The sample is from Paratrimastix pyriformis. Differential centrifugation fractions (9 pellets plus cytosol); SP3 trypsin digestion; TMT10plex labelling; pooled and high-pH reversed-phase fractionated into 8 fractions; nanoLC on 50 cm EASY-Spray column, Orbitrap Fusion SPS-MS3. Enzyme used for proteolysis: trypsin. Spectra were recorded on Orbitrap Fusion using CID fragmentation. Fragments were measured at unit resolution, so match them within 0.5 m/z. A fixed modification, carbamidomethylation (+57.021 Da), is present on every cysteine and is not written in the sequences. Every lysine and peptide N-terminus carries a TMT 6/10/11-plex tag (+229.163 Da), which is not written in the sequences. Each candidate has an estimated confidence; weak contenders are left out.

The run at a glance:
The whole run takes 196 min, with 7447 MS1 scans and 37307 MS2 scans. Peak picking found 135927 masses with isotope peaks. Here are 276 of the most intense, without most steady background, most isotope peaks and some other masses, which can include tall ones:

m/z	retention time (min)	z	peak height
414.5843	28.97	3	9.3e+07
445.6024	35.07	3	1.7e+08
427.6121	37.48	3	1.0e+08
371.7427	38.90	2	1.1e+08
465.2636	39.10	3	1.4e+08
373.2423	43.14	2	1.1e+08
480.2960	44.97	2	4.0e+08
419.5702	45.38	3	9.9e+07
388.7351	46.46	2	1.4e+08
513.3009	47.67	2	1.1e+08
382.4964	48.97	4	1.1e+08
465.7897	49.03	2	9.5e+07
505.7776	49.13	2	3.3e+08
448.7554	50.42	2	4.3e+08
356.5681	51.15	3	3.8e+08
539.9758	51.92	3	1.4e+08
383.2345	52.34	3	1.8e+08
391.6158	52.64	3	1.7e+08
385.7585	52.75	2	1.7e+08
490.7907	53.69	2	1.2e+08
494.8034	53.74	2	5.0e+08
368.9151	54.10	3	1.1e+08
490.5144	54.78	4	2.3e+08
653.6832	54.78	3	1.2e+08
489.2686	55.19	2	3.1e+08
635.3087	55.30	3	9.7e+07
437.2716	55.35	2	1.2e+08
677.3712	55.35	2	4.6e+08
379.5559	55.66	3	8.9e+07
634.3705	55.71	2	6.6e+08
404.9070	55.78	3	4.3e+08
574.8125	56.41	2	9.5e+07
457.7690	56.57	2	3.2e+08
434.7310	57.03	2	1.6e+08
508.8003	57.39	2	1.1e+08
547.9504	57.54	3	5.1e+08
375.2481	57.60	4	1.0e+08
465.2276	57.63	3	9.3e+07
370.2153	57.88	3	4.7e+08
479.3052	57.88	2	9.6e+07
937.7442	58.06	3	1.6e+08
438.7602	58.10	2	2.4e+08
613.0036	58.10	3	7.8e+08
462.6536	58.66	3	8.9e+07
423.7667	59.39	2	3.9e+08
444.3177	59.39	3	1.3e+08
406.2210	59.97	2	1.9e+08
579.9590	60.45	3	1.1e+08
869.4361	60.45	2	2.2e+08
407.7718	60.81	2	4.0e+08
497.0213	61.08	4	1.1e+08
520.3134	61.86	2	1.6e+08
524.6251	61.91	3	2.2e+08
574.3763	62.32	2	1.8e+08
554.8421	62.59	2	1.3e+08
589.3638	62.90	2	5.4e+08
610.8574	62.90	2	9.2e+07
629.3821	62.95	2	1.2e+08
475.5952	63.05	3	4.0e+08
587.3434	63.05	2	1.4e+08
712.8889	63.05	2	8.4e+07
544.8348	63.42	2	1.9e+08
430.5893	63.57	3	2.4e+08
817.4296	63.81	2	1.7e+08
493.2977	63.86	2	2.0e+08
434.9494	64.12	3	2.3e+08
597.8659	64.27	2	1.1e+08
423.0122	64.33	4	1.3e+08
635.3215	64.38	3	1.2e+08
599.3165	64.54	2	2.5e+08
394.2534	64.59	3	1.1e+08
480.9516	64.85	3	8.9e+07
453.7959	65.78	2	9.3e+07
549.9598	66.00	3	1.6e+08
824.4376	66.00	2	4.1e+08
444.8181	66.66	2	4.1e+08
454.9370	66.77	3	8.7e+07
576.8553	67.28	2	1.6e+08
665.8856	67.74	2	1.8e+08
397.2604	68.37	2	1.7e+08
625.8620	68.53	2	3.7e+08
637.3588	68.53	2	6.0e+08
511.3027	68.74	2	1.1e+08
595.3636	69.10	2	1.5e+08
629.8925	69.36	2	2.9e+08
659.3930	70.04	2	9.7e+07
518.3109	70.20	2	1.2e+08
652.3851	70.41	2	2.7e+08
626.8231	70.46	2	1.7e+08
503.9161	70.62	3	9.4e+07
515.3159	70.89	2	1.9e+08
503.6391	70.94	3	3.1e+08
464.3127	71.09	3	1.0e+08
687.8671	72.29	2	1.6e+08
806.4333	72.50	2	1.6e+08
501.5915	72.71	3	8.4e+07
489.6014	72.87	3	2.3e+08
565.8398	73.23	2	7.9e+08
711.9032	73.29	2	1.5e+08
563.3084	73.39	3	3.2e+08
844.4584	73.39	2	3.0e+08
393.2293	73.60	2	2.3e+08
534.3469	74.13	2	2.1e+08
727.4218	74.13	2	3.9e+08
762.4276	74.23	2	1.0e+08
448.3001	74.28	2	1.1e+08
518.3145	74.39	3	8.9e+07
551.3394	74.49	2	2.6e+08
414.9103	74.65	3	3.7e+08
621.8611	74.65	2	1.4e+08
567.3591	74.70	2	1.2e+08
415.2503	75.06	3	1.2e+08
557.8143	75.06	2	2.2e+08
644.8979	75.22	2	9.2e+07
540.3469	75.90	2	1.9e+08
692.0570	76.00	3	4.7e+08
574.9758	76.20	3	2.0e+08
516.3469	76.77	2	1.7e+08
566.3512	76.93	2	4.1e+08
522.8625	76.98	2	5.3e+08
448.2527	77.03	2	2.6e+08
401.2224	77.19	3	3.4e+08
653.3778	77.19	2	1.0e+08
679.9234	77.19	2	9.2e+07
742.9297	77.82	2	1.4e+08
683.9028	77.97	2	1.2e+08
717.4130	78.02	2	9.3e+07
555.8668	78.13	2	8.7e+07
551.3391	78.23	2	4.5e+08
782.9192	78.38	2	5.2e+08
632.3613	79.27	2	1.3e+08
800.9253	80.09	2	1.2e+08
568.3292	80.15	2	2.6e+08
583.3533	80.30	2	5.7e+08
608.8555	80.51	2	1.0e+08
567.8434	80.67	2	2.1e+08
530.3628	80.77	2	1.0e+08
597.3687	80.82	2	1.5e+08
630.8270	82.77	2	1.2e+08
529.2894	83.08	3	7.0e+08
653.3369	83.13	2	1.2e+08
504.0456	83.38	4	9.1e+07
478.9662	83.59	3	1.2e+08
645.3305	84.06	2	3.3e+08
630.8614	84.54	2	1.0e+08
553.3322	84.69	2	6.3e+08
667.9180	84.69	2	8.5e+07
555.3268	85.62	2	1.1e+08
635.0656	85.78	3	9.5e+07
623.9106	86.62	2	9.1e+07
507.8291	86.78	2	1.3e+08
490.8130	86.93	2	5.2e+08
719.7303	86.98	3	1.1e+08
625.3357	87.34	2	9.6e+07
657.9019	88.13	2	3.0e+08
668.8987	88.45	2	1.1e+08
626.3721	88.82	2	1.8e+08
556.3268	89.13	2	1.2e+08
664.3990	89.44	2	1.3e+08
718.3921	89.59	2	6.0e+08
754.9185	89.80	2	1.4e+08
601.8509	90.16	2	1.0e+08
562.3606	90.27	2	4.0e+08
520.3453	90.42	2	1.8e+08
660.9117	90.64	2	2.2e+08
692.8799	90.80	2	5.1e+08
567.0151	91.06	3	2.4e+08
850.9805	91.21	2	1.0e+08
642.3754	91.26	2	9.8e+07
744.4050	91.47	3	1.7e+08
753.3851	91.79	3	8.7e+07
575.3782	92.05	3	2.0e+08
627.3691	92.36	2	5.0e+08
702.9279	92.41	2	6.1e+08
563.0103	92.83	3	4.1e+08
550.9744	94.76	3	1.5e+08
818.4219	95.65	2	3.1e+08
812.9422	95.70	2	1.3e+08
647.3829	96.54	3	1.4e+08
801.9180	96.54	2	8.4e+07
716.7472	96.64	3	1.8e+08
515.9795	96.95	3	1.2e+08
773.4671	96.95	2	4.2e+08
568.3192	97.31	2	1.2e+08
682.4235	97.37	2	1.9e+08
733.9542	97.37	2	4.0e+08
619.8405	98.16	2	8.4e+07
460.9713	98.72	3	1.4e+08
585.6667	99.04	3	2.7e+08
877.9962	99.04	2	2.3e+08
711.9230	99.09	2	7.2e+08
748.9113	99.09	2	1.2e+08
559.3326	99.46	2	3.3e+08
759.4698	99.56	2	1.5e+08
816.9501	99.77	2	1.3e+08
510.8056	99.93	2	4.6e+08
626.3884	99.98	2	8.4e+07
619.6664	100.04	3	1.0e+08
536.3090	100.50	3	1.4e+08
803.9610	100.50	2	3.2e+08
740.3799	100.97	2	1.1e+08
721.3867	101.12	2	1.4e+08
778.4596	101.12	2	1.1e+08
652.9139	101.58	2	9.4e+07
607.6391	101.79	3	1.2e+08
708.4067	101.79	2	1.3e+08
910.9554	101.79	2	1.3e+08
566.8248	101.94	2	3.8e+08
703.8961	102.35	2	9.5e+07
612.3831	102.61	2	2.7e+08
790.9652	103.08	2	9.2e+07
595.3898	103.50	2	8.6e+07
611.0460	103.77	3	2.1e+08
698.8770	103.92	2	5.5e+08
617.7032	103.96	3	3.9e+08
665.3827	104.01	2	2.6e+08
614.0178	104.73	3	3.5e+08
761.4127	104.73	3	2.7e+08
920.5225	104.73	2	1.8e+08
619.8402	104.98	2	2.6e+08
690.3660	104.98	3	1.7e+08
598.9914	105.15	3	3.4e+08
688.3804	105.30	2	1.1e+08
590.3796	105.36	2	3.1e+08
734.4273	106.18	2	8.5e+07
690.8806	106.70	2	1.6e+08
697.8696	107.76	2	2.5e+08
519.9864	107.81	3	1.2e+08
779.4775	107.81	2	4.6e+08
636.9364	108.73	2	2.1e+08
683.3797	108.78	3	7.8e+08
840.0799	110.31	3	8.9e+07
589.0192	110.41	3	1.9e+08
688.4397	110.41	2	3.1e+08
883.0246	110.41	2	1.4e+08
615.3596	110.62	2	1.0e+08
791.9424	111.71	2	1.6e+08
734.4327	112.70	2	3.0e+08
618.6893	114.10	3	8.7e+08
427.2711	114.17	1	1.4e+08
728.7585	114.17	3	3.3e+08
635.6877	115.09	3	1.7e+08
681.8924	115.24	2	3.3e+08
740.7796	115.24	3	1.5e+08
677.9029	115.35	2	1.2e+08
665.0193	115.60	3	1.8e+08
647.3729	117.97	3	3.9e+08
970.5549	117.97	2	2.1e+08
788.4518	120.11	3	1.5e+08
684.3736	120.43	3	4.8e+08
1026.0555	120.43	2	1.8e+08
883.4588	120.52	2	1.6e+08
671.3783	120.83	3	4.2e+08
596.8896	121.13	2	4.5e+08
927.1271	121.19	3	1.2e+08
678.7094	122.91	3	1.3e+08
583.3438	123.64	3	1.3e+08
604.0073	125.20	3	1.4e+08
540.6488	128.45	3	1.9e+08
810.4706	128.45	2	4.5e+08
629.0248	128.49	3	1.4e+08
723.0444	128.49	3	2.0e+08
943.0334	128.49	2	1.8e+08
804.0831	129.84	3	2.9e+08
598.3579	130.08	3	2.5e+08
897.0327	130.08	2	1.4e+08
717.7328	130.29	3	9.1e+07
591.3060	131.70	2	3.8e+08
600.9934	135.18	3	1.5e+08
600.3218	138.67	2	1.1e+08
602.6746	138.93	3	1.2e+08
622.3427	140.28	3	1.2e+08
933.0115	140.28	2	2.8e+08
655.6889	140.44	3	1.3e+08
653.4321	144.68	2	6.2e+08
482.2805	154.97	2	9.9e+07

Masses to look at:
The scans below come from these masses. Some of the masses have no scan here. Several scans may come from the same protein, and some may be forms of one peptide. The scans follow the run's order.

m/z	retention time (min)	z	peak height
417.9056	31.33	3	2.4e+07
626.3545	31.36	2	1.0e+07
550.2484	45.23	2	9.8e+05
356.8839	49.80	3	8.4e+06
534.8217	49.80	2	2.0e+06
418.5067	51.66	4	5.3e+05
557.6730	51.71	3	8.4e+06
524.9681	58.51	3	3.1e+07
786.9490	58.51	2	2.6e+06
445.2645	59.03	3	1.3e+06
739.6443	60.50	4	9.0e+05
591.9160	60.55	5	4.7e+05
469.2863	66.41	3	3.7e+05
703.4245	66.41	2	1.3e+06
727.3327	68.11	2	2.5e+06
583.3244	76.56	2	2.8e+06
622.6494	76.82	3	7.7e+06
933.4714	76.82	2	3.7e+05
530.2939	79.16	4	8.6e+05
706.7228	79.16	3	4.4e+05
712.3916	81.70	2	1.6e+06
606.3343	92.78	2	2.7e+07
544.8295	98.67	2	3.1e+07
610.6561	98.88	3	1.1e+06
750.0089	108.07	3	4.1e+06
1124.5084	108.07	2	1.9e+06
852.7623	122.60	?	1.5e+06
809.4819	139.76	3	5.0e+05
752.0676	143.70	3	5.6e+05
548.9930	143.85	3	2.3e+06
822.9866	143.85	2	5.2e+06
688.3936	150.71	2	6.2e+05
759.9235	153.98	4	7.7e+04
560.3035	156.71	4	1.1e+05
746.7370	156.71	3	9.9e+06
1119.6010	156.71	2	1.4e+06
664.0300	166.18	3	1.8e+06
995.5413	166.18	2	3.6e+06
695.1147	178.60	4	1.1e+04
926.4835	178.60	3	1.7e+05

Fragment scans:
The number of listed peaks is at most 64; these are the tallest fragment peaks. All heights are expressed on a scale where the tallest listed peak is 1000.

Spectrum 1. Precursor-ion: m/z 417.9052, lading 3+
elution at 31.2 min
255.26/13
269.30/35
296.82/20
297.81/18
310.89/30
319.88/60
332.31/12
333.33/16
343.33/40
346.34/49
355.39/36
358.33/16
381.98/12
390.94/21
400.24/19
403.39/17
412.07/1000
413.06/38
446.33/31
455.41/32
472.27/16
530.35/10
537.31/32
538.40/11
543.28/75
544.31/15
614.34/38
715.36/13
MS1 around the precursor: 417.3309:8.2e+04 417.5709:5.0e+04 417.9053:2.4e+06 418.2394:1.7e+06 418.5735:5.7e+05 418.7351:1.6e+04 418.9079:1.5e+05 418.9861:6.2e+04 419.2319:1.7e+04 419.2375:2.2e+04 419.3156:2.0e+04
Peptide: VAHTAAEPAR
Chance of being right: 99%
Protein: Emopamil-binding protein (PAPYR_9597, A0ABQ8UDK0)
Marked peaks: {"412.07": "prec-H2O^3", "543.28": "y5", "319.88": "b4^2", "346.34": "b5-H2O^2", "343.33": "y3", "614.34": "y6", "355.39": "b5^2", "269.30": "b3^2", "455.41": "b7^2", "537.31": "b3", "446.33": "b7-H2O^2", "390.94": "b6^2", "544.31": "y5 iso1", "715.36": "y7", "538.40": "b3 iso1"}

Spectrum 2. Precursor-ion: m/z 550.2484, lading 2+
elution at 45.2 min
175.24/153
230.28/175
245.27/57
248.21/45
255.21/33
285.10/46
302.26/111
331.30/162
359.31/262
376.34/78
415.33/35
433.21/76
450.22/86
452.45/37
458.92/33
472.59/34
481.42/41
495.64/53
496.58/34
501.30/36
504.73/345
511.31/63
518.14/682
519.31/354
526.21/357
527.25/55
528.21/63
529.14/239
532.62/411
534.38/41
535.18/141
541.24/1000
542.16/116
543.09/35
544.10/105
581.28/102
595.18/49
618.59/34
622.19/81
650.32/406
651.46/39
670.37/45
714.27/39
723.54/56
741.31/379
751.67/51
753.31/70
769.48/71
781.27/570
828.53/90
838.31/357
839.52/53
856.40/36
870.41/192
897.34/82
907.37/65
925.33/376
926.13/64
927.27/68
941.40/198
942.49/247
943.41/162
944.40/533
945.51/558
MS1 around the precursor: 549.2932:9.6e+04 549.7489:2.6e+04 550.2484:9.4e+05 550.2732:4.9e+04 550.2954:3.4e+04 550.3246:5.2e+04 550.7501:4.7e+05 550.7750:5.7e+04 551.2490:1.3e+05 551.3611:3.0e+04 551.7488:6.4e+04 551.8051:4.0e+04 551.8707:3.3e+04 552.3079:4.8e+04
Peptide: ECMMGSR
Chance of being right: 99%
Protein: Myb-like domain-containing protein (PAPYR_9068, A0ABQ8U989)
Marked peaks: {"541.24": "prec-H2O^2", "781.27": "b4", "650.32": "b3", "741.31": "y6", "925.33": "b6", "838.31": "b5", "359.31": "b1", "331.30": "a1", "175.24": "y1", "302.26": "y3-NH3", "581.28": "y5", "450.22": "y4", "897.34": "a6", "622.19": "a3", "433.21": "y4-NH3", "753.31": "a4", "907.37": "b6-H2O", "926.13": "b6 iso1", "245.27": "y2-NH3", "651.46": "b3 iso1", "501.30": "b2-H2O"}

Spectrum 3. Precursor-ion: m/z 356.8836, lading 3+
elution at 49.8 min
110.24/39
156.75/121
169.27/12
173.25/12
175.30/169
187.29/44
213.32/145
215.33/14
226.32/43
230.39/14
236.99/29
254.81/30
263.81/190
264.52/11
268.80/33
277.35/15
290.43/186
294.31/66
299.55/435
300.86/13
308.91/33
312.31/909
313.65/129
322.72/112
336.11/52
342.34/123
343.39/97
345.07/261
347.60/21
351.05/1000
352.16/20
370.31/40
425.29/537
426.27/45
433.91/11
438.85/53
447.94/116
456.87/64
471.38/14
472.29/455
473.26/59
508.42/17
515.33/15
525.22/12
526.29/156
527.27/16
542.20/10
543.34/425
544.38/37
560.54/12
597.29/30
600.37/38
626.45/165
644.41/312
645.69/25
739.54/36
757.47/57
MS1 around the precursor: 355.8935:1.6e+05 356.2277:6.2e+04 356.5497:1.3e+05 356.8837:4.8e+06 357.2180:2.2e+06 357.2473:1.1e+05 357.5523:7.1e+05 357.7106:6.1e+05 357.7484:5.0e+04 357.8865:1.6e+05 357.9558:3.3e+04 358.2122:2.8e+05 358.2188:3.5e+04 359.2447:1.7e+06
Peptide: LEATIHR
Chance of being right: 99%
Protein: Cullin 1 (PAPYR_2292, A0ABQ8UQZ9)
Marked peaks: {"351.05": "prec-H2O^3", "312.31": "y2", "425.29": "y3", "472.29": "b2", "299.55": "y5^2", "543.34": "b3", "644.41": "b4", "263.81": "y4^2", "290.43": "y5-H2O^2", "175.30": "y1", "626.45": "b4-H2O", "526.29": "y4", "213.32": "y3^2", "313.65": "b4-H2O^2", "156.75": "y2^2", "447.94": "b6^2", "322.72": "b4^2", "473.26": "b2 iso1", "757.47": "b5", "438.85": "b6-H2O^2", "426.27": "y3 iso1", "370.31": "b5-H2O^2", "544.38": "b3 iso1", "739.54": "b5-H2O", "254.81": "y4-H2O^2", "597.29": "y5", "527.27": "y4 iso1"}

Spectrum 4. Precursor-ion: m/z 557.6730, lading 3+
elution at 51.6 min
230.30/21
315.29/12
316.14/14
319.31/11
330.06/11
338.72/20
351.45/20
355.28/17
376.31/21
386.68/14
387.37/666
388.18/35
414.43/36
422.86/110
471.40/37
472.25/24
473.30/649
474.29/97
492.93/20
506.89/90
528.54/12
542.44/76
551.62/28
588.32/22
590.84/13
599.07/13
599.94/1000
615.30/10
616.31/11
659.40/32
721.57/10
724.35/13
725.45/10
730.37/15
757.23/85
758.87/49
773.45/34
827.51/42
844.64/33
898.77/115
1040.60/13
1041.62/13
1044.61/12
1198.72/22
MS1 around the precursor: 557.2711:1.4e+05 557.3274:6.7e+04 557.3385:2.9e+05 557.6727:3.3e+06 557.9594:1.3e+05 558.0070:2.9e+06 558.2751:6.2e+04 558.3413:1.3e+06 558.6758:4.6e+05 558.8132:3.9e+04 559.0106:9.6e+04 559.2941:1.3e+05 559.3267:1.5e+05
Peptide: KADAPAADPK
Chance of being right: 99%
Protein: Emopamil-binding protein (PAPYR_9597, A0ABQ8UDK0)
Marked peaks: {"599.94": "b8^2", "387.37": "b3^2", "473.30": "y2", "898.77": "y7", "422.86": "b4^2", "474.29": "y2 iso1", "506.89": "b6^2", "542.44": "b7^2", "471.40": "b5^2", "414.43": "y6^2", "773.45": "b3", "844.64": "b4", "659.40": "y4", "588.32": "y3", "1198.72": "b8", "376.31": "y1"}

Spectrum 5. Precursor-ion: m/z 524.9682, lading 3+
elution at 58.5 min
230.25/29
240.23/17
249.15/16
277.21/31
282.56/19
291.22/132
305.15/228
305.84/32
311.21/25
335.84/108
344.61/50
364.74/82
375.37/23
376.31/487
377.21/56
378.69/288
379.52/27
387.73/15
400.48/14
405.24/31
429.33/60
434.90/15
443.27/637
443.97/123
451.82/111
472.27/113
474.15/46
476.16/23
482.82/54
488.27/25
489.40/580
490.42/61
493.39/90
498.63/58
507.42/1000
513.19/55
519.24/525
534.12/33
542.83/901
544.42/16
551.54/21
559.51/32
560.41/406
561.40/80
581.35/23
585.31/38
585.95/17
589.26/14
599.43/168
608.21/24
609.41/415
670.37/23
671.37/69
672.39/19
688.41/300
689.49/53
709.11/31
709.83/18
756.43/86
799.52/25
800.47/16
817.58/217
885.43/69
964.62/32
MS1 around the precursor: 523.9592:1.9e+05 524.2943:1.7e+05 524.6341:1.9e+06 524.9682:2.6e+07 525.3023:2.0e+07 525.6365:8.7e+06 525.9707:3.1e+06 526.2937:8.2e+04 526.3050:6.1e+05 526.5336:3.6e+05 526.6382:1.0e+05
Peptide: NQHFEQALK
Chance of being right: 99%
Protein: Cullin 1 (PAPYR_2292, A0ABQ8UQZ9)
Marked peaks: {"507.42": "b6^2", "542.83": "b7^2", "443.27": "b5^2", "489.40": "y2", "519.24": "prec-H2O^3", "376.31": "y1", "609.41": "b3", "560.41": "y3", "688.41": "y4", "378.69": "b4^2", "305.15": "b3^2", "817.58": "y5", "599.43": "b8^2", "472.27": "b2", "756.43": "b4", "561.40": "y3 iso1", "885.43": "b5", "490.42": "y2 iso1", "377.21": "y1 iso1", "482.82": "y6^2", "689.49": "y4 iso1", "964.62": "y6", "799.52": "y5-H2O", "581.35": "a3", "551.54": "y7^2", "800.47": "y5-H2O iso1"}

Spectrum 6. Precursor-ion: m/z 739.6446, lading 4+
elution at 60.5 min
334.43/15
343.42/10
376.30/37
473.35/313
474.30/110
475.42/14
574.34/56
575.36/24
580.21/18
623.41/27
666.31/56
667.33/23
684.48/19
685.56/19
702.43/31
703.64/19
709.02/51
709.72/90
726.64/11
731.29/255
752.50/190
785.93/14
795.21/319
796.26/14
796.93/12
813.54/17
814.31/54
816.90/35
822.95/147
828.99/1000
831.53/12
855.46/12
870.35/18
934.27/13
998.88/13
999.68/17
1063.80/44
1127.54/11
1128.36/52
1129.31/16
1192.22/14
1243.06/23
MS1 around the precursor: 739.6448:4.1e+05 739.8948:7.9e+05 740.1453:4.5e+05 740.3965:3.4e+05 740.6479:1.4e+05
Peptide: RPKEEEPAAAAEEEEEQTPK
Chance of being right: 90%
Protein: Myb-like domain-containing protein (PAPYR_9068, A0ABQ8U989)
Marked peaks: {"795.21": "b17^3", "473.35": "y2", "752.50": "b16^3", "474.30": "y2 iso1", "709.72": "y10^2", "574.34": "y3", "666.31": "b14^3", "814.31": "y5-NH3", "376.30": "y1", "702.43": "y4", "575.36": "y3 iso1"}

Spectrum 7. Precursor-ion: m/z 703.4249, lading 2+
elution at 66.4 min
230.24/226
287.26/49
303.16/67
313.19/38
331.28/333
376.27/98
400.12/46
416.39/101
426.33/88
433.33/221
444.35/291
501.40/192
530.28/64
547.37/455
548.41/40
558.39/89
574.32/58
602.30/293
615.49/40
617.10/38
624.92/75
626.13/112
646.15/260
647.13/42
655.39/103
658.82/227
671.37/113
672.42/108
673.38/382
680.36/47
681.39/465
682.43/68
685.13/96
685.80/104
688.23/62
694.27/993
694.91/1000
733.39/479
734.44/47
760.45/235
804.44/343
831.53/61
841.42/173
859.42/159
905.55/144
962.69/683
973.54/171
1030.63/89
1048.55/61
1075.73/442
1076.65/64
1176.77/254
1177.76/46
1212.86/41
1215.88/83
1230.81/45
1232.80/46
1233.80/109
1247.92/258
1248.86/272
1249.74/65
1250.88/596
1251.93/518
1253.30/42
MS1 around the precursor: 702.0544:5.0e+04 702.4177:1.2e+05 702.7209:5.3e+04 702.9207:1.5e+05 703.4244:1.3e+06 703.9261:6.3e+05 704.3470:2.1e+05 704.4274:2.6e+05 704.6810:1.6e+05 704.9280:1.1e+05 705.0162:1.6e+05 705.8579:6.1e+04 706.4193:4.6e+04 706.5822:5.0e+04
Peptide: TLGTASVNGK
Chance of being right: 99%
Protein: Cullin 1 (PAPYR_2292, A0ABQ8UQZ9)
Marked peaks: {"694.91": "prec-H2O^2", "962.69": "y8", "733.39": "y5", "547.37": "y3", "1075.73": "y9", "673.38": "b5", "804.44": "y6", "331.28": "b1", "602.30": "b4", "444.35": "b2", "760.45": "b6", "433.33": "y2", "501.40": "b3", "841.42": "b7-H2O", "973.54": "b8", "859.42": "b7", "905.55": "y7", "655.39": "b5-H2O", "416.39": "a2", "376.27": "y1", "1030.63": "b9", "426.33": "b2-H2O", "303.16": "a1", "1076.65": "y9 iso1", "530.28": "y3-NH3", "831.53": "a7", "574.32": "a4", "734.44": "y5 iso1", "548.41": "y3 iso1"}

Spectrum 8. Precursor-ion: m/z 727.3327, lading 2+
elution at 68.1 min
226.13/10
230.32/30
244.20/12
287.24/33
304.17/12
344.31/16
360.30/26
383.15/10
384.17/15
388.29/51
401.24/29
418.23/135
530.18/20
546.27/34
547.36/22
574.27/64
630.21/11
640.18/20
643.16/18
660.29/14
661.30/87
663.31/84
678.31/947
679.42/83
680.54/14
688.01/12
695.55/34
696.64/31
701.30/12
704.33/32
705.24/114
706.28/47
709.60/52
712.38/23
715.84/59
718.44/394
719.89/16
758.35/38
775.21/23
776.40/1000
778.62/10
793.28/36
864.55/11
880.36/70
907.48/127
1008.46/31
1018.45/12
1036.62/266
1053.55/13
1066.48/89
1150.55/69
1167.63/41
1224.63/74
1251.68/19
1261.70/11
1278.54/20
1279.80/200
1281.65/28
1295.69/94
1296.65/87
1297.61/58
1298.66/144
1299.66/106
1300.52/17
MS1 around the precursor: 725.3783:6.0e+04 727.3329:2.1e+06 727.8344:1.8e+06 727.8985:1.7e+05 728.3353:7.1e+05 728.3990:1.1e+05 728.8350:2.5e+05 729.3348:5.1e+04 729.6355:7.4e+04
Peptide: GTWSDMENER
Chance of being right: 99%
Protein: Myb-like domain-containing protein (PAPYR_9068, A0ABQ8U989)
Marked peaks: {"776.40": "b5", "678.31": "y5", "718.44": "prec-H2O^2", "1036.62": "b7", "418.23": "y3", "907.48": "b6", "1066.48": "y8", "661.30": "b4 or y5-NH3", "679.42": "y5 iso1", "880.36": "y7", "1150.55": "b8", "574.27": "b3", "388.29": "b2", "1167.63": "y9", "758.35": "b5-H2O", "793.28": "y6", "546.27": "a3", "287.24": "b1", "1008.46": "a7", "401.24": "y3-NH3", "360.30": "a2", "304.17": "y2", "1018.45": "b7-H2O"}

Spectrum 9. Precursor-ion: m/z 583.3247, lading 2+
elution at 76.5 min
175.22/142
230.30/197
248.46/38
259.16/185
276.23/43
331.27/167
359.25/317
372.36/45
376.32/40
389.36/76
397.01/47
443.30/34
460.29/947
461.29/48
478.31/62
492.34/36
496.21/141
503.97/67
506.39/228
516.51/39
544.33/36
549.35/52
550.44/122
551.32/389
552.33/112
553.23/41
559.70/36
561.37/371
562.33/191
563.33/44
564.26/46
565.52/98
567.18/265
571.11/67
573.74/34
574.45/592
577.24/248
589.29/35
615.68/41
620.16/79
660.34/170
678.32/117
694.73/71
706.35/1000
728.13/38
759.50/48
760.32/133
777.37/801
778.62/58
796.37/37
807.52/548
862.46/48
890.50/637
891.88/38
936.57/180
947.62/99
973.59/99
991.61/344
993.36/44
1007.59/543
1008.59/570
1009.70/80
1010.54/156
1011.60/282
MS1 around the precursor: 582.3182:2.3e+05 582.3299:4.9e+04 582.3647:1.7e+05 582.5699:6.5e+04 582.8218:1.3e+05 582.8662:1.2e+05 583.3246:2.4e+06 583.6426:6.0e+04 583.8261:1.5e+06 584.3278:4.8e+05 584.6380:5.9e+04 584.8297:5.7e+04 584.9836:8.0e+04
Peptide: EFAEAITR
Chance of being right: 98%
Protein: UDP-glycosyltransferase TURAN (PAPYR_6104, A0ABQ8ULF1)
Marked peaks: {"706.35": "b4", "460.29": "y4", "777.37": "b5", "890.50": "b6", "574.45": "prec-H2O^2", "807.52": "y7", "991.61": "b7", "359.25": "b1", "577.24": "b3", "506.39": "b2", "259.16": "y2-NH3", "660.34": "y6", "331.27": "a1", "175.22": "y1", "973.59": "b7-H2O", "389.36": "y3", "478.31": "a2", "549.35": "a3", "461.29": "y4 iso1", "862.46": "a6", "759.50": "b5-H2O", "276.23": "y2", "589.29": "y5", "443.30": "y4-NH3"}

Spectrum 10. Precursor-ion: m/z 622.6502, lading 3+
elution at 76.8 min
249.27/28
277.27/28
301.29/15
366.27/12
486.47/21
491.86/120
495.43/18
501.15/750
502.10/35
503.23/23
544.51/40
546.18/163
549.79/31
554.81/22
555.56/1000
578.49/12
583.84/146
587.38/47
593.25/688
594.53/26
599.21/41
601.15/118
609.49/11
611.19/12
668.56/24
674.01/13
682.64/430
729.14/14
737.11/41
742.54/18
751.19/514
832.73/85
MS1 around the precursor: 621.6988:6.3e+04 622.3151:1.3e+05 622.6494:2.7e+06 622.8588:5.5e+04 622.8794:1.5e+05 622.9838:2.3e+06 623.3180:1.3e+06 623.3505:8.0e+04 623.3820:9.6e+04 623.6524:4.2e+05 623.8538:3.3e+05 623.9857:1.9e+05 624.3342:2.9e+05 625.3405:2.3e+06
Peptide: RDETNQNLYHYLA
Chance of being right: 99%
Protein: Cullin 1 (PAPYR_2292, A0ABQ8UQZ9)
Marked peaks: {"555.56": "b11^3", "501.15": "b2 or b10^3", "593.25": "b12^3", "751.19": "b10^2", "682.64": "b9^2", "601.15": "b8^2", "832.73": "b11^2", "544.51": "b7^2"}

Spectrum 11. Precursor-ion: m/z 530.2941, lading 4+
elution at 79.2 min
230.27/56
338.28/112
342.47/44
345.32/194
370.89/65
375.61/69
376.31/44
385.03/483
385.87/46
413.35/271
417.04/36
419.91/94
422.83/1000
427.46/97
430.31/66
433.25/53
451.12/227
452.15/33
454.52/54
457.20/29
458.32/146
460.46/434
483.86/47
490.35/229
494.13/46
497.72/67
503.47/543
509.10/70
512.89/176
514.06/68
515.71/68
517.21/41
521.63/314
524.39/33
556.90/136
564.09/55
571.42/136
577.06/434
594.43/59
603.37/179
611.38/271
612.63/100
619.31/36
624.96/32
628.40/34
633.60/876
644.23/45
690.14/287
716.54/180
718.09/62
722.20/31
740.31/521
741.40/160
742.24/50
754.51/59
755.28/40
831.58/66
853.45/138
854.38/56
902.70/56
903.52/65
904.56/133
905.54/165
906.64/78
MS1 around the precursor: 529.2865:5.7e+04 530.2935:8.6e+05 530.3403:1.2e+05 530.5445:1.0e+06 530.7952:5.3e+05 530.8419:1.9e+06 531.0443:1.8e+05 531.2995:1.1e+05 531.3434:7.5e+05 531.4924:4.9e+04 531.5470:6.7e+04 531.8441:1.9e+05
Peptide: KNHGEQLLECLYR
Chance of being right: 99%
Protein: Cullin 1 (PAPYR_2292, A0ABQ8UQZ9)
Marked peaks: {"422.83": "b7^3", "633.60": "b7^2", "503.47": "b9^3", "740.31": "y5", "385.03": "b6^3", "460.46": "b8^3", "577.06": "b6^2", "690.14": "b8^2", "611.38": "y4", "451.12": "y3", "603.37": "y9-H2O^2", "512.89": "b5^2", "741.40": "y5 iso1", "853.45": "y6", "556.90": "b10^3", "338.28": "y2", "612.63": "y9^2", "427.46": "y6^2", "419.91": "b3^2", "754.51": "b9^2", "854.38": "y6 iso1", "433.25": "y3-H2O", "483.86": "y7^2", "452.15": "y3 iso1"}

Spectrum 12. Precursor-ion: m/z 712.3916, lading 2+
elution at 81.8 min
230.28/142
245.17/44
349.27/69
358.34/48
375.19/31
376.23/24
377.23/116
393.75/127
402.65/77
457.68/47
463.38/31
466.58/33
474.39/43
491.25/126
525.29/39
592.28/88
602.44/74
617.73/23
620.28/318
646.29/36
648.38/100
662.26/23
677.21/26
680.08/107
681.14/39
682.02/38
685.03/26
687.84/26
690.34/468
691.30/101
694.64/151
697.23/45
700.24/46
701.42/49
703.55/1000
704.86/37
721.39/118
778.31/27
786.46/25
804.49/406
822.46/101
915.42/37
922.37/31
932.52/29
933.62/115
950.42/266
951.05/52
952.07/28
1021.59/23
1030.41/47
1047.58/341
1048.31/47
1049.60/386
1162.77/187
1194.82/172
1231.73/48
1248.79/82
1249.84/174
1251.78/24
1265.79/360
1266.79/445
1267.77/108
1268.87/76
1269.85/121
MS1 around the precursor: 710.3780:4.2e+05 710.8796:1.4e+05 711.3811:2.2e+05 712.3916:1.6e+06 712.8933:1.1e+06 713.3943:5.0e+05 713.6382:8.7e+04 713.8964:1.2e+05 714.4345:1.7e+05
Peptide: FNETTQVLSR
Chance of being right: 99%
Protein: ADP-ribosylation factor (PAPYR_10633, A0ABQ8U7B7)
Marked peaks: {"804.49": "y7", "1049.60": "b7", "1047.58": "y9", "620.28": "b3", "950.42": "b6", "1162.77": "b8", "1249.84": "b9", "393.75": "y7-H2O^2", "491.25": "b2", "721.39": "b4", "377.23": "b1", "933.62": "y8", "822.46": "b5", "592.28": "a3", "349.27": "a1", "358.34": "y3-NH3", "1231.73": "b9-H2O", "245.17": "y2-NH3", "915.42": "y8-H2O", "463.38": "a2", "375.19": "y3", "932.52": "b6-H2O", "786.46": "y7-H2O", "1021.59": "a7"}

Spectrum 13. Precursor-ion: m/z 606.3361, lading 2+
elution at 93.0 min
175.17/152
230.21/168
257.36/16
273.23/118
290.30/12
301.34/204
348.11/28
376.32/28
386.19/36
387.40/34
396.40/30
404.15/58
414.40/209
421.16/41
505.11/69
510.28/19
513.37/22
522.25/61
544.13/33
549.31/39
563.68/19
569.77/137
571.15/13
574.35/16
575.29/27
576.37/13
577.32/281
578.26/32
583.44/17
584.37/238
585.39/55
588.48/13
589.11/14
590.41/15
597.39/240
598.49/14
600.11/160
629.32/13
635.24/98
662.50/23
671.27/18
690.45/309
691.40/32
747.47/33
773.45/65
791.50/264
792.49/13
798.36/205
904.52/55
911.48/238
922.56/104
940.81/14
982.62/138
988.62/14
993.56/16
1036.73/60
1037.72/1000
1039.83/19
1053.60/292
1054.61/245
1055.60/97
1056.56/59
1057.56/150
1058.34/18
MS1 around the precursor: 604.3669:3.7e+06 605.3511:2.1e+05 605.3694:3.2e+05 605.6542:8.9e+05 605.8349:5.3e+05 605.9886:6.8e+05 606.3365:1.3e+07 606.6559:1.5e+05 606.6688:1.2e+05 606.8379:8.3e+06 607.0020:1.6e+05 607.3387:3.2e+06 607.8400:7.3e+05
Peptide: ALYITMDR
Chance of being right: 99%
Protein: Emopamil-binding protein (PAPYR_9597, A0ABQ8UDK0)
Marked peaks: {"1037.72": "b7", "690.45": "b4", "577.32": "b3", "791.50": "b5", "597.39": "prec-H2O^2", "911.48": "y7", "414.40": "b2", "798.36": "y6", "301.34": "b1", "175.17": "y1", "273.23": "a1", "922.56": "b6", "635.24": "y5", "773.45": "b5-H2O", "522.25": "y4", "404.15": "y3-NH3", "904.52": "b6-H2O", "421.16": "y3", "549.31": "a3", "386.19": "a2", "691.40": "b4 iso1", "578.26": "b3 iso1", "396.40": "b2-H2O", "662.50": "a4", "792.49": "b5 iso1"}

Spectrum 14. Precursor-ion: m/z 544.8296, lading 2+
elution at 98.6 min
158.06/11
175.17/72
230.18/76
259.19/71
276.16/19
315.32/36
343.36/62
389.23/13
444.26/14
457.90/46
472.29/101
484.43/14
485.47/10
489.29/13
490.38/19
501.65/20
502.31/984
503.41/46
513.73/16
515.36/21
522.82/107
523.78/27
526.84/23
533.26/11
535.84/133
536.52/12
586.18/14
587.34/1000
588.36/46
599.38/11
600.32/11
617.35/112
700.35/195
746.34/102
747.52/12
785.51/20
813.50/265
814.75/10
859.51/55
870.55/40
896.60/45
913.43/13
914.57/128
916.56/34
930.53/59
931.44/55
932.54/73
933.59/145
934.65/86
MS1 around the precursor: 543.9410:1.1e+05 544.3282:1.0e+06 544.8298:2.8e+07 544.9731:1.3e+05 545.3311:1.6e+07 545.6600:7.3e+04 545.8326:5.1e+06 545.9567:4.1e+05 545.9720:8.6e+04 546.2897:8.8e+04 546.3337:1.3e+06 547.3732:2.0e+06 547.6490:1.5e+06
Peptide: IEDLITR
Chance of being right: 99%
Protein: Cullin 1 (PAPYR_2292, A0ABQ8UQZ9)
Marked peaks: {"587.34": "b3", "502.31": "y4", "813.50": "b5", "700.35": "b4", "535.84": "prec-H2O^2", "914.57": "b6", "617.35": "y5", "746.34": "y6", "472.29": "b2", "175.17": "y1", "259.19": "y2-NH3", "343.36": "b1", "588.36": "b3 iso1", "503.41": "y4 iso1", "896.60": "b6-H2O", "315.32": "a1", "276.16": "y2", "389.23": "y3", "747.52": "y6 iso1"}

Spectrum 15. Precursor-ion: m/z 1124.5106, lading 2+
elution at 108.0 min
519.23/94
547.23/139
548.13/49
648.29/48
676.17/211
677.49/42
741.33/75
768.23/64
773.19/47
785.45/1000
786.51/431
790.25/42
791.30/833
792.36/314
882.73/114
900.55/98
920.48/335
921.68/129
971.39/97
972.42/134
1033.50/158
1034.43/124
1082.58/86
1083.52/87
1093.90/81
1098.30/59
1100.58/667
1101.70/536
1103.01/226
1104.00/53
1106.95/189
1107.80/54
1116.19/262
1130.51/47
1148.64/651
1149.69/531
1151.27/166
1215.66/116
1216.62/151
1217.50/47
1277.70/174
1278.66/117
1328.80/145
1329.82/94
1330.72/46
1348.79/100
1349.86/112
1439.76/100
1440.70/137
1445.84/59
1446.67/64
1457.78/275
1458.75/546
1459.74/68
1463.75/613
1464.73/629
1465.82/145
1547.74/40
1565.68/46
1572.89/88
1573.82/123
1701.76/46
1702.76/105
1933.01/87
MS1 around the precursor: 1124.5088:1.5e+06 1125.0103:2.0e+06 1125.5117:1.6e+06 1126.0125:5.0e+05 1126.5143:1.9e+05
Peptide: STEEDEIDEADTFTFNR
Chance of being right: 99%
Protein: Cullin 1 (PAPYR_2292, A0ABQ8UQZ9)
Marked peaks: {"785.45": "y6", "791.30": "b5", "1100.58": "y9", "1148.64": "b8", "1464.73": "b11 iso1", "1463.75": "b11", "1101.70": "y9 iso1", "1149.69": "b8 iso1", "786.51": "y6 iso1", "920.48": "b6", "792.36": "b5 iso1", "1457.78": "y12", "676.17": "b4", "1277.70": "b9", "1033.50": "b7", "1328.80": "y11", "547.23": "b3", "1440.70": "y12-NH3", "921.68": "b6 iso1", "1034.43": "b7 iso1", "1278.66": "b9 iso1", "1215.66": "y10", "1439.76": "y12-H2O", "1348.79": "b10", "900.55": "y7", "971.39": "y8", "519.23": "a3 or y4-H2O", "1329.82": "y11 iso1", "1572.89": "y13", "1083.52": "y9-NH3", "1082.58": "y9-H2O", "1446.67": "b11-NH3", "1445.84": "b11-H2O", "548.13": "b3 iso1", "648.29": "a4", "773.19": "b5-H2O", "1130.51": "b8-H2O", "1701.76": "y14", "1547.74": "b12-NH3"}

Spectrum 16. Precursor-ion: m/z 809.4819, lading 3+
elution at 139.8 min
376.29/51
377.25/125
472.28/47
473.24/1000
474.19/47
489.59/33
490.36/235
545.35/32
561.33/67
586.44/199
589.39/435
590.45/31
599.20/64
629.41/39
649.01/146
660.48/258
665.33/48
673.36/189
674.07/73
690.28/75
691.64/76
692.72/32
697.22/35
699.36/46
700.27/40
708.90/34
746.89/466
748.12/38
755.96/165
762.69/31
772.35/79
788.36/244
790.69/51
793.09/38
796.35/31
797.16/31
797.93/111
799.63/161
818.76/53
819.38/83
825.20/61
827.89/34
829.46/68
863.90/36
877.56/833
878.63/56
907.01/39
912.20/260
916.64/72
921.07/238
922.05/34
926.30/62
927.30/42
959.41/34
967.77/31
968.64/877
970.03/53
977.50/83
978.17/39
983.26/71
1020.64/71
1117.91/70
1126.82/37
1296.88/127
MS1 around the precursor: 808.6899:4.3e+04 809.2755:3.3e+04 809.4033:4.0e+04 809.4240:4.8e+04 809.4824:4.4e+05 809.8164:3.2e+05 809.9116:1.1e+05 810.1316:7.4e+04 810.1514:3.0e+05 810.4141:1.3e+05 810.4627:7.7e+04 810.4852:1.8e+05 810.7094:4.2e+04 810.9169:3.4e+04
Peptide: QLLLDEGQAVTISGVSLPK
Chance of being right: 99%
Protein: Ubiquitin fusion degradation protein 1 (PAPYR_2123, A0ABQ8UQW0)
Marked peaks: {"473.24": "y2", "968.64": "b17-H2O^2", "877.56": "b15^2", "746.89": "b12-H2O^2", "912.20": "b16-H2O^2", "921.07": "b16^2", "586.44": "y3", "673.36": "y4", "755.96": "b12^2", "799.63": "b13^2", "649.01": "b10^2", "1296.88": "b10", "977.50": "b17^2", "819.38": "b14-H2O^2 or b14-NH3^2", "772.35": "y5", "916.64": "y7", "829.46": "y6", "376.29": "y1", "474.19": "y2 iso1", "699.36": "b11^2"}

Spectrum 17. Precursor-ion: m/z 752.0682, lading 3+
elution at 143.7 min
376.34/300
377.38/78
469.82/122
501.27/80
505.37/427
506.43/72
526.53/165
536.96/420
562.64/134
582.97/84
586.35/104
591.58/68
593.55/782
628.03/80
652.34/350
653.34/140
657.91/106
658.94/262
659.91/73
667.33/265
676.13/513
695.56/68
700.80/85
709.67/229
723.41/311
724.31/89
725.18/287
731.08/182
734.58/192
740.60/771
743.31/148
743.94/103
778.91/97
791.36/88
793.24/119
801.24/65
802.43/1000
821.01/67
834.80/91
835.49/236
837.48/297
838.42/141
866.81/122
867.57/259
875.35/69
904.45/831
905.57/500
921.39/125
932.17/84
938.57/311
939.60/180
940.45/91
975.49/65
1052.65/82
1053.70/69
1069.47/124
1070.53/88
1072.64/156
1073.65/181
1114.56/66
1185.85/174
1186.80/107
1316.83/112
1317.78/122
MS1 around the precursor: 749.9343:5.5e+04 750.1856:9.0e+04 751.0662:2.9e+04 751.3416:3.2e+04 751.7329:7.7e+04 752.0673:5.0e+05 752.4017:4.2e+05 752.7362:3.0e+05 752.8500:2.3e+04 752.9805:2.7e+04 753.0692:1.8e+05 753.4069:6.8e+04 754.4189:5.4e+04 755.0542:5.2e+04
Peptide: FEDIGLPALMTNAM(ox)EK
Chance of being right: 99%
Protein: Cullin 1 (PAPYR_2292, A0ABQ8UQZ9)
Marked peaks: {"904.45": "b6", "593.55": "b9^2", "676.13": "y10^2", "905.57": "b6 iso1", "505.37": "y2", "536.96": "b8^2", "652.34": "y3", "723.41": "y4", "938.57": "y6", "376.34": "y1", "837.48": "y5", "658.94": "b10^2", "709.67": "b11^2", "734.58": "b4", "1185.85": "b9", "1072.64": "b8", "838.42": "y5 iso1", "653.34": "y3 iso1", "1069.47": "y7", "469.82": "y6^2", "1316.83": "b10", "1186.80": "b9 iso1", "724.31": "y4 iso1", "1070.53": "y7 iso1", "791.36": "b5", "582.97": "y8-H2O^2"}

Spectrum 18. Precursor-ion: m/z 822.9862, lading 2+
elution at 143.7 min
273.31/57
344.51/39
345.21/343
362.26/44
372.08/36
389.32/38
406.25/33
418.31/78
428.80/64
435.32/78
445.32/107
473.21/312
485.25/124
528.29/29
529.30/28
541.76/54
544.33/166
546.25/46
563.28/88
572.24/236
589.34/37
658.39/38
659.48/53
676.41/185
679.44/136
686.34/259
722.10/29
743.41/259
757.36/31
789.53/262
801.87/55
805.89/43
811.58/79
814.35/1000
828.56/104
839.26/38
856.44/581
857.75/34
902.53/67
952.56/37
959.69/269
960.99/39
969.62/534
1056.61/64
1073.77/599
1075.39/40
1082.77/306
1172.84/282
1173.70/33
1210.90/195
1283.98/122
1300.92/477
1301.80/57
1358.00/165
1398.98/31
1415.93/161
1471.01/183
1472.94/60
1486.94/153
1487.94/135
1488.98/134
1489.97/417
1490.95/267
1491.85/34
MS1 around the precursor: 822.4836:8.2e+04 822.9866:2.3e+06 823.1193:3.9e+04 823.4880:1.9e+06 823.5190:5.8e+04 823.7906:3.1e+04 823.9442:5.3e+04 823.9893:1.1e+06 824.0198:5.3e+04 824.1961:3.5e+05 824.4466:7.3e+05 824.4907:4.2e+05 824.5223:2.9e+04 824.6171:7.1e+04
Peptide: DQVNGIILQFIR
Chance of being right: 99%
Protein: Cullin 1 (PAPYR_2292, A0ABQ8UQZ9)
Marked peaks: {"814.35": "prec-H2O^2", "1073.77": "y9", "856.44": "b6", "969.62": "b7", "1300.92": "y11", "345.21": "b1", "473.21": "b2", "1082.77": "b8", "1172.84": "y10", "959.69": "y8", "789.53": "y6", "743.41": "b5", "686.34": "b4", "572.24": "b3", "1210.90": "b9", "676.41": "y5", "1471.01": "b11", "544.33": "a3", "1358.00": "b10", "445.32": "a2", "828.56": "a6", "563.28": "y4", "435.32": "y3", "418.31": "y3-NH3", "902.53": "y7", "1056.61": "y9-NH3", "1301.80": "y11 iso1", "659.48": "y5-NH3", "546.25": "y4-NH3", "952.56": "b7-NH3", "1173.70": "y10 iso1"}

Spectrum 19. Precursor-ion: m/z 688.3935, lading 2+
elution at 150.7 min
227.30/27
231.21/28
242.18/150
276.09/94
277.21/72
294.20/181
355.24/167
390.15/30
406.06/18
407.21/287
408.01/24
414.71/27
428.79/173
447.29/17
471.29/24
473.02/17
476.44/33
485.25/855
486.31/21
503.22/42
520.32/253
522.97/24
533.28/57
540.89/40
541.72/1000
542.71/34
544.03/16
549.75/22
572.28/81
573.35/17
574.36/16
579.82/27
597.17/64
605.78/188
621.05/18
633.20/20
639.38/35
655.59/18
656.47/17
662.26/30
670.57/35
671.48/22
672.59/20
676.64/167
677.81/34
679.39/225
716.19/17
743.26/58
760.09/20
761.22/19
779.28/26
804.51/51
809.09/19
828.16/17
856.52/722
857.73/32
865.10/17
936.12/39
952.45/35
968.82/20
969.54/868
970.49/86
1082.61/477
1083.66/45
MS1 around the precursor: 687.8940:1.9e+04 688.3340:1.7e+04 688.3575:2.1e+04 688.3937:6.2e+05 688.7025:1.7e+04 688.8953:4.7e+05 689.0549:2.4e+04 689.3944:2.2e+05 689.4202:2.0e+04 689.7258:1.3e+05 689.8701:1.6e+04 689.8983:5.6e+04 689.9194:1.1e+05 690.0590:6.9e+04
Against scan 18, this peptide measures about 269.19 Da lighter. Shared peaks include that scan's b3, b5, b6, b7 and b8. Shifted by that mass: that scan's y4 to 294.20 (y2 here), y5 to 407.21 (y3 here), y6 to 520.32 (y4 here), y9 to 804.51 (y7 here).
Peptide: DQVNGIILQF
Chance of being right: 99%
Protein: Cullin 1 (PAPYR_2292, A0ABQ8UQZ9)
Marked peaks: {"969.54": "b7", "856.52": "b6", "1082.61": "b8", "407.21": "y3", "520.32": "y4", "679.39": "prec-H2O^2", "294.20": "y2", "276.09": "y2-H2O", "970.49": "b7 iso1", "572.28": "b3", "743.26": "b5", "804.51": "y7", "1083.66": "b8 iso1", "503.22": "y4-NH3", "952.45": "b7-NH3", "390.15": "y3-NH3", "573.35": "b3 iso1"}

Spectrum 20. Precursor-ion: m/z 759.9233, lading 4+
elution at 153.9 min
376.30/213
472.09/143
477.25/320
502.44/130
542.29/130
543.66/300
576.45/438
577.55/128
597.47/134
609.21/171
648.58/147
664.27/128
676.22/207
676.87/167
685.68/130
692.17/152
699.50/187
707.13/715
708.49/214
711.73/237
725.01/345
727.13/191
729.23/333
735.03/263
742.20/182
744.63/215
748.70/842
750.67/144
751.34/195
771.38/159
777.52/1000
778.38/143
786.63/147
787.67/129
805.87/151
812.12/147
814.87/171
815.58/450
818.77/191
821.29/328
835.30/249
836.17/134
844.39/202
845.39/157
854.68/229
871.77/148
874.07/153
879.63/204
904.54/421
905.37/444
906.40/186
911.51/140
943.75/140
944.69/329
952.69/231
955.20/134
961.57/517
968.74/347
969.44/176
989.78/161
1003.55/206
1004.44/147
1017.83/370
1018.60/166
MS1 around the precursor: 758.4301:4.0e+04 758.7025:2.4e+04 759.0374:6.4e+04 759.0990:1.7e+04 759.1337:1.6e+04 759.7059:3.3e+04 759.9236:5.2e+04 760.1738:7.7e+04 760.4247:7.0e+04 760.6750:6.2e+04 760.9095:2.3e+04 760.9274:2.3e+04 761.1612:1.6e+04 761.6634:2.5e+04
Peptide: none found

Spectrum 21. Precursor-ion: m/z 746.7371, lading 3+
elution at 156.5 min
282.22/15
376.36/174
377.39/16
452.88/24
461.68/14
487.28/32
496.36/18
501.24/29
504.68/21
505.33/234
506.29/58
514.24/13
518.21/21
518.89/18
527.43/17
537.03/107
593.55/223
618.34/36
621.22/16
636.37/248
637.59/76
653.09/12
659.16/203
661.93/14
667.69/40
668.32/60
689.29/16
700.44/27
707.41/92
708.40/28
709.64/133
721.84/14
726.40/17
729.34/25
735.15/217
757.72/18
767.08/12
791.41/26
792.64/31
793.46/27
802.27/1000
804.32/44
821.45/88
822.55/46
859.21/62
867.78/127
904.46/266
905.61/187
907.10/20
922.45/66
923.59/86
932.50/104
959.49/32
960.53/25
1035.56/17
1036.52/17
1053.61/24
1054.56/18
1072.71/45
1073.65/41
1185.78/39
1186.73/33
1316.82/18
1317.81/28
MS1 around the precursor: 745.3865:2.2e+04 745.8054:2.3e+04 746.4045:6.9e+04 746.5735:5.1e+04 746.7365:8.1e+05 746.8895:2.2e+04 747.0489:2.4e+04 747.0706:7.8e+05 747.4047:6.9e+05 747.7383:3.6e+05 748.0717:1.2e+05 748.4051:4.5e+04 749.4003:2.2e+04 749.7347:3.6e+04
Compared with scan 17, the neutral mass is about 15.99 Da lighter. Shared peaks include scan 17's b6, b8, b8^2, b9, b9^2, b11^2, y1 and y2. Moved by the same mass: scan 17's y3 to 636.37, y4 to 707.41, y5 to 821.45, y6 to 922.45, y7 to 1053.61.
Peptide: FEDIGLPALMTNAMEK
Chance of being right: 99%
Protein: Cullin 1 (PAPYR_2292, A0ABQ8UQZ9)
Marked peaks: {"802.27": "b13^2", "904.46": "b6", "636.37": "y3", "505.33": "y2", "593.55": "b9^2", "905.61": "b6 iso1", "376.36": "y1", "709.64": "b11^2", "867.78": "b14^2", "537.03": "b8^2", "707.41": "y4", "821.45": "y5", "922.45": "y6", "668.32": "y10^2", "822.55": "y5 iso1", "1072.71": "b8", "804.32": "y5-NH3", "1185.78": "b9", "618.34": "y3-H2O", "1186.73": "b9 iso1", "487.28": "y2-H2O", "708.40": "y4 iso1", "700.44": "b11-H2O^2", "791.41": "b5", "1053.61": "y7"}

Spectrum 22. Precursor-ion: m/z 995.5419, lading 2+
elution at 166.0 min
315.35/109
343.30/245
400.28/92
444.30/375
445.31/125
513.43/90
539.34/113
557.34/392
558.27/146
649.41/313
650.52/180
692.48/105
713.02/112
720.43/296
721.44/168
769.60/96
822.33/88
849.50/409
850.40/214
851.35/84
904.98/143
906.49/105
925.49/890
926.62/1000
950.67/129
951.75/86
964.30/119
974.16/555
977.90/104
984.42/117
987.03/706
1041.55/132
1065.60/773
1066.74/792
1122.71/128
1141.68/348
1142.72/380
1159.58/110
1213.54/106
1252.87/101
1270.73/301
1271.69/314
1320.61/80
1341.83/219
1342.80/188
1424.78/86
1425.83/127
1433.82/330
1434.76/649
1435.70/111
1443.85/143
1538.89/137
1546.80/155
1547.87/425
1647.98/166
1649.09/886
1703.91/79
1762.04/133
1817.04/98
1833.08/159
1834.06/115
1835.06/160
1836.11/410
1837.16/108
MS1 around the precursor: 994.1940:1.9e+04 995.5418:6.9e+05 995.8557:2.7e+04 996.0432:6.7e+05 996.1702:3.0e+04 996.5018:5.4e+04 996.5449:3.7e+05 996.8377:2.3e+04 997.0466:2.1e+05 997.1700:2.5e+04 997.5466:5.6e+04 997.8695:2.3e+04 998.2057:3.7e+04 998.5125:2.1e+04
Peptide: LTLYETDFETIFLR
Chance of being right: 99%
Protein: Cullin 1 (PAPYR_2292, A0ABQ8UQZ9)
Marked peaks: {"925.49": "y7", "1065.60": "b7", "987.03": "prec-H2O^2", "849.50": "b5", "557.34": "b3", "444.30": "b2", "1141.68": "y9", "1433.82": "y11", "649.41": "y5", "1270.73": "y10", "720.43": "b4", "343.30": "b1", "1341.83": "b9", "850.40": "b5 iso1", "1342.80": "b9 iso1", "721.44": "b4 iso1", "1647.98": "y13", "1546.80": "y12", "558.27": "b3 iso1", "950.67": "b6", "445.31": "b2 iso1", "539.34": "b3-H2O", "315.35": "a1", "692.48": "a4", "951.75": "b6 iso1", "1424.78": "b10-H2O"}

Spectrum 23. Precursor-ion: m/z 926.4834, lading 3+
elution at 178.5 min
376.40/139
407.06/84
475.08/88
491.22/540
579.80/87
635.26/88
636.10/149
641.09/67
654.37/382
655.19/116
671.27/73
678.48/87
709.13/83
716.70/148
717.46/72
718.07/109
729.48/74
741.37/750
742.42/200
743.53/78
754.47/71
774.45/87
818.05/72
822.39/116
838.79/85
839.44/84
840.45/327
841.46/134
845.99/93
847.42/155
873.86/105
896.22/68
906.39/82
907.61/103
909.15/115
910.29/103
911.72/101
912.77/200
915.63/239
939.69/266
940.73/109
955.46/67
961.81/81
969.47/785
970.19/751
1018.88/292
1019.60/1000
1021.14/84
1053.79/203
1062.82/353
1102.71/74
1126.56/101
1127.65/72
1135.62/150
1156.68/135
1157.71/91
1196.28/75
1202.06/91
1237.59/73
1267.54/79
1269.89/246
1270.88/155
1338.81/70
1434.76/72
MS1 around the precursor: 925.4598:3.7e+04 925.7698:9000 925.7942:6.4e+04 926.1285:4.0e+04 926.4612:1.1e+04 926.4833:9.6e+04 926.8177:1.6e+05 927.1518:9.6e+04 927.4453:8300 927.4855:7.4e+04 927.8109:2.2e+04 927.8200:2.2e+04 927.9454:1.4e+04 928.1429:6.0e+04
Peptide: PFPELVDELYDQYVVSYDK
Chance of being right: 99%
Protein: Myb-like domain-containing protein (PAPYR_9068, A0ABQ8U989)
Marked peaks: {"969.47": "b14^2", "741.37": "y4", "491.22": "y2", "654.37": "y3", "1062.82": "b16^2", "840.45": "y5", "939.69": "y6", "1269.89": "b9", "1053.79": "b16-H2O^2", "742.42": "y4 iso1", "912.77": "b6", "1270.88": "b9 iso1", "376.40": "y1", "1156.68": "b8", "841.46": "y5 iso1", "655.19": "y3 iso1", "940.73": "y6 iso1", "1157.71": "b8 iso1", "1202.06": "b18^2", "774.45": "b11^2", "838.79": "b12^2", "1102.71": "y7"}

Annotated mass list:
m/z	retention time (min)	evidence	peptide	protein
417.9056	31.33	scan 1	VAHTAAEPAR	Emopamil-binding protein (A0ABQ8UDK0)
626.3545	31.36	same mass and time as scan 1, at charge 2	VAHTAAEPAR	Emopamil-binding protein (A0ABQ8UDK0)
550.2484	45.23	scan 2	ECMMGSR	Myb-like domain-containing protein (A0ABQ8U989)
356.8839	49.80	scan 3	LEATIHR	Cullin 1 (A0ABQ8UQZ9)
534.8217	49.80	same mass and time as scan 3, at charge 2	LEATIHR	Cullin 1 (A0ABQ8UQZ9)
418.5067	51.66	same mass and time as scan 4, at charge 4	KADAPAADPK	Emopamil-binding protein (A0ABQ8UDK0)
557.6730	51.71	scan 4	KADAPAADPK	Emopamil-binding protein (A0ABQ8UDK0)
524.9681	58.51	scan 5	NQHFEQALK	Cullin 1 (A0ABQ8UQZ9)
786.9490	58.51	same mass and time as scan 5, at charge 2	NQHFEQALK	Cullin 1 (A0ABQ8UQZ9)
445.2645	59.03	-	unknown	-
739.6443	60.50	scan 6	RPKEEEPAAAAEEEEEQTPK	Myb-like domain-containing protein (A0ABQ8U989)
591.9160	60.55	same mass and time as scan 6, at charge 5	RPKEEEPAAAAEEEEEQTPK	Myb-like domain-containing protein (A0ABQ8U989)
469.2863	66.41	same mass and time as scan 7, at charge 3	TLGTASVNGK	Cullin 1 (A0ABQ8UQZ9)
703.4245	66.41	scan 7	TLGTASVNGK	Cullin 1 (A0ABQ8UQZ9)
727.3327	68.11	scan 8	GTWSDMENER	Myb-like domain-containing protein (A0ABQ8U989)
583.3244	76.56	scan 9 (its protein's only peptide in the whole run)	EFAEAITR	UDP-glycosyltransferase TURAN (A0ABQ8ULF1) (rests on one peptide)
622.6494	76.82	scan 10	RDETNQNLYHYLA	Cullin 1 (A0ABQ8UQZ9)
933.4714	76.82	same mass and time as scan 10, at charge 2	RDETNQNLYHYLA	Cullin 1 (A0ABQ8UQZ9)
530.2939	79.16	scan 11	KNHGEQLLECLYR	Cullin 1 (A0ABQ8UQZ9)
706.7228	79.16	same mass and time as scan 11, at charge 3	KNHGEQLLECLYR	Cullin 1 (A0ABQ8UQZ9)
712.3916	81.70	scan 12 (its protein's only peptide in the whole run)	FNETTQVLSR	ADP-ribosylation factor (A0ABQ8U7B7) (rests on one peptide)
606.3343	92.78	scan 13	ALYITMDR	Emopamil-binding protein (A0ABQ8UDK0)
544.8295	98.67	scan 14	IEDLITR	Cullin 1 (A0ABQ8UQZ9)
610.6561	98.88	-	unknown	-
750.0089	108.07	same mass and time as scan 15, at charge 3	STEEDEIDEADTFTFNR	Cullin 1 (A0ABQ8UQZ9)
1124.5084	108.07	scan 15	STEEDEIDEADTFTFNR	Cullin 1 (A0ABQ8UQZ9)
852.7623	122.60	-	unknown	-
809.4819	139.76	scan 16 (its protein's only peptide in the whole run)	QLLLDEGQAVTISGVSLPK	Ubiquitin fusion degradation protein 1 (A0ABQ8UQW0) (rests on one peptide)
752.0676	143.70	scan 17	FEDIGLPALMTNAM(ox)EK	Cullin 1 (A0ABQ8UQZ9)
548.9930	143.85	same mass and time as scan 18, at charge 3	DQVNGIILQFIR	Cullin 1 (A0ABQ8UQZ9)
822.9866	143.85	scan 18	DQVNGIILQFIR	Cullin 1 (A0ABQ8UQZ9)
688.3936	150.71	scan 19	DQVNGIILQF	Cullin 1 (A0ABQ8UQZ9)
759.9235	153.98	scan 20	unknown	-
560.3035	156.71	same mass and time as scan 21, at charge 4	FEDIGLPALMTNAMEK	Cullin 1 (A0ABQ8UQZ9)
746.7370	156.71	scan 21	FEDIGLPALMTNAMEK	Cullin 1 (A0ABQ8UQZ9)
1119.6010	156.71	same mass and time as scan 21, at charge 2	FEDIGLPALMTNAMEK	Cullin 1 (A0ABQ8UQZ9)
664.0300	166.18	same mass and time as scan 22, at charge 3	LTLYETDFETIFLR	Cullin 1 (A0ABQ8UQZ9)
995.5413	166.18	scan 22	LTLYETDFETIFLR	Cullin 1 (A0ABQ8UQZ9)
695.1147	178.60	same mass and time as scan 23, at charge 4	PFPELVDELYDQYVVSYDK	Myb-like domain-containing protein (A0ABQ8U989)
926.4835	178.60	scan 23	PFPELVDELYDQYVVSYDK	Myb-like domain-containing protein (A0ABQ8U989)

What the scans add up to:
- Scans 1, 4 and 13: 3 peptides of Emopamil-binding protein (PAPYR_9597, A0ABQ8UDK0). These scans cover residues 64-71 and 182-201 of its 210 residues.
- Scans 2, 6, 8 and 23: 4 peptides of Myb-like domain-containing protein (PAPYR_9068, A0ABQ8U989). These scans cover residues 124-130, 160-169, 277-295 and 614-633 of its 704 residues.
- Scans 3, 5, 7, 10, 11, 14, 15, 17, 18, 19, 21 and 22: 11 peptides of Cullin 1 (PAPYR_2292, A0ABQ8UQZ9). These scans cover residues 61-67, 128-140, 200-211, 239-252, 408-416, 566-581, 600-609, 673-689, 767-773 and 778-790 of its 790 residues.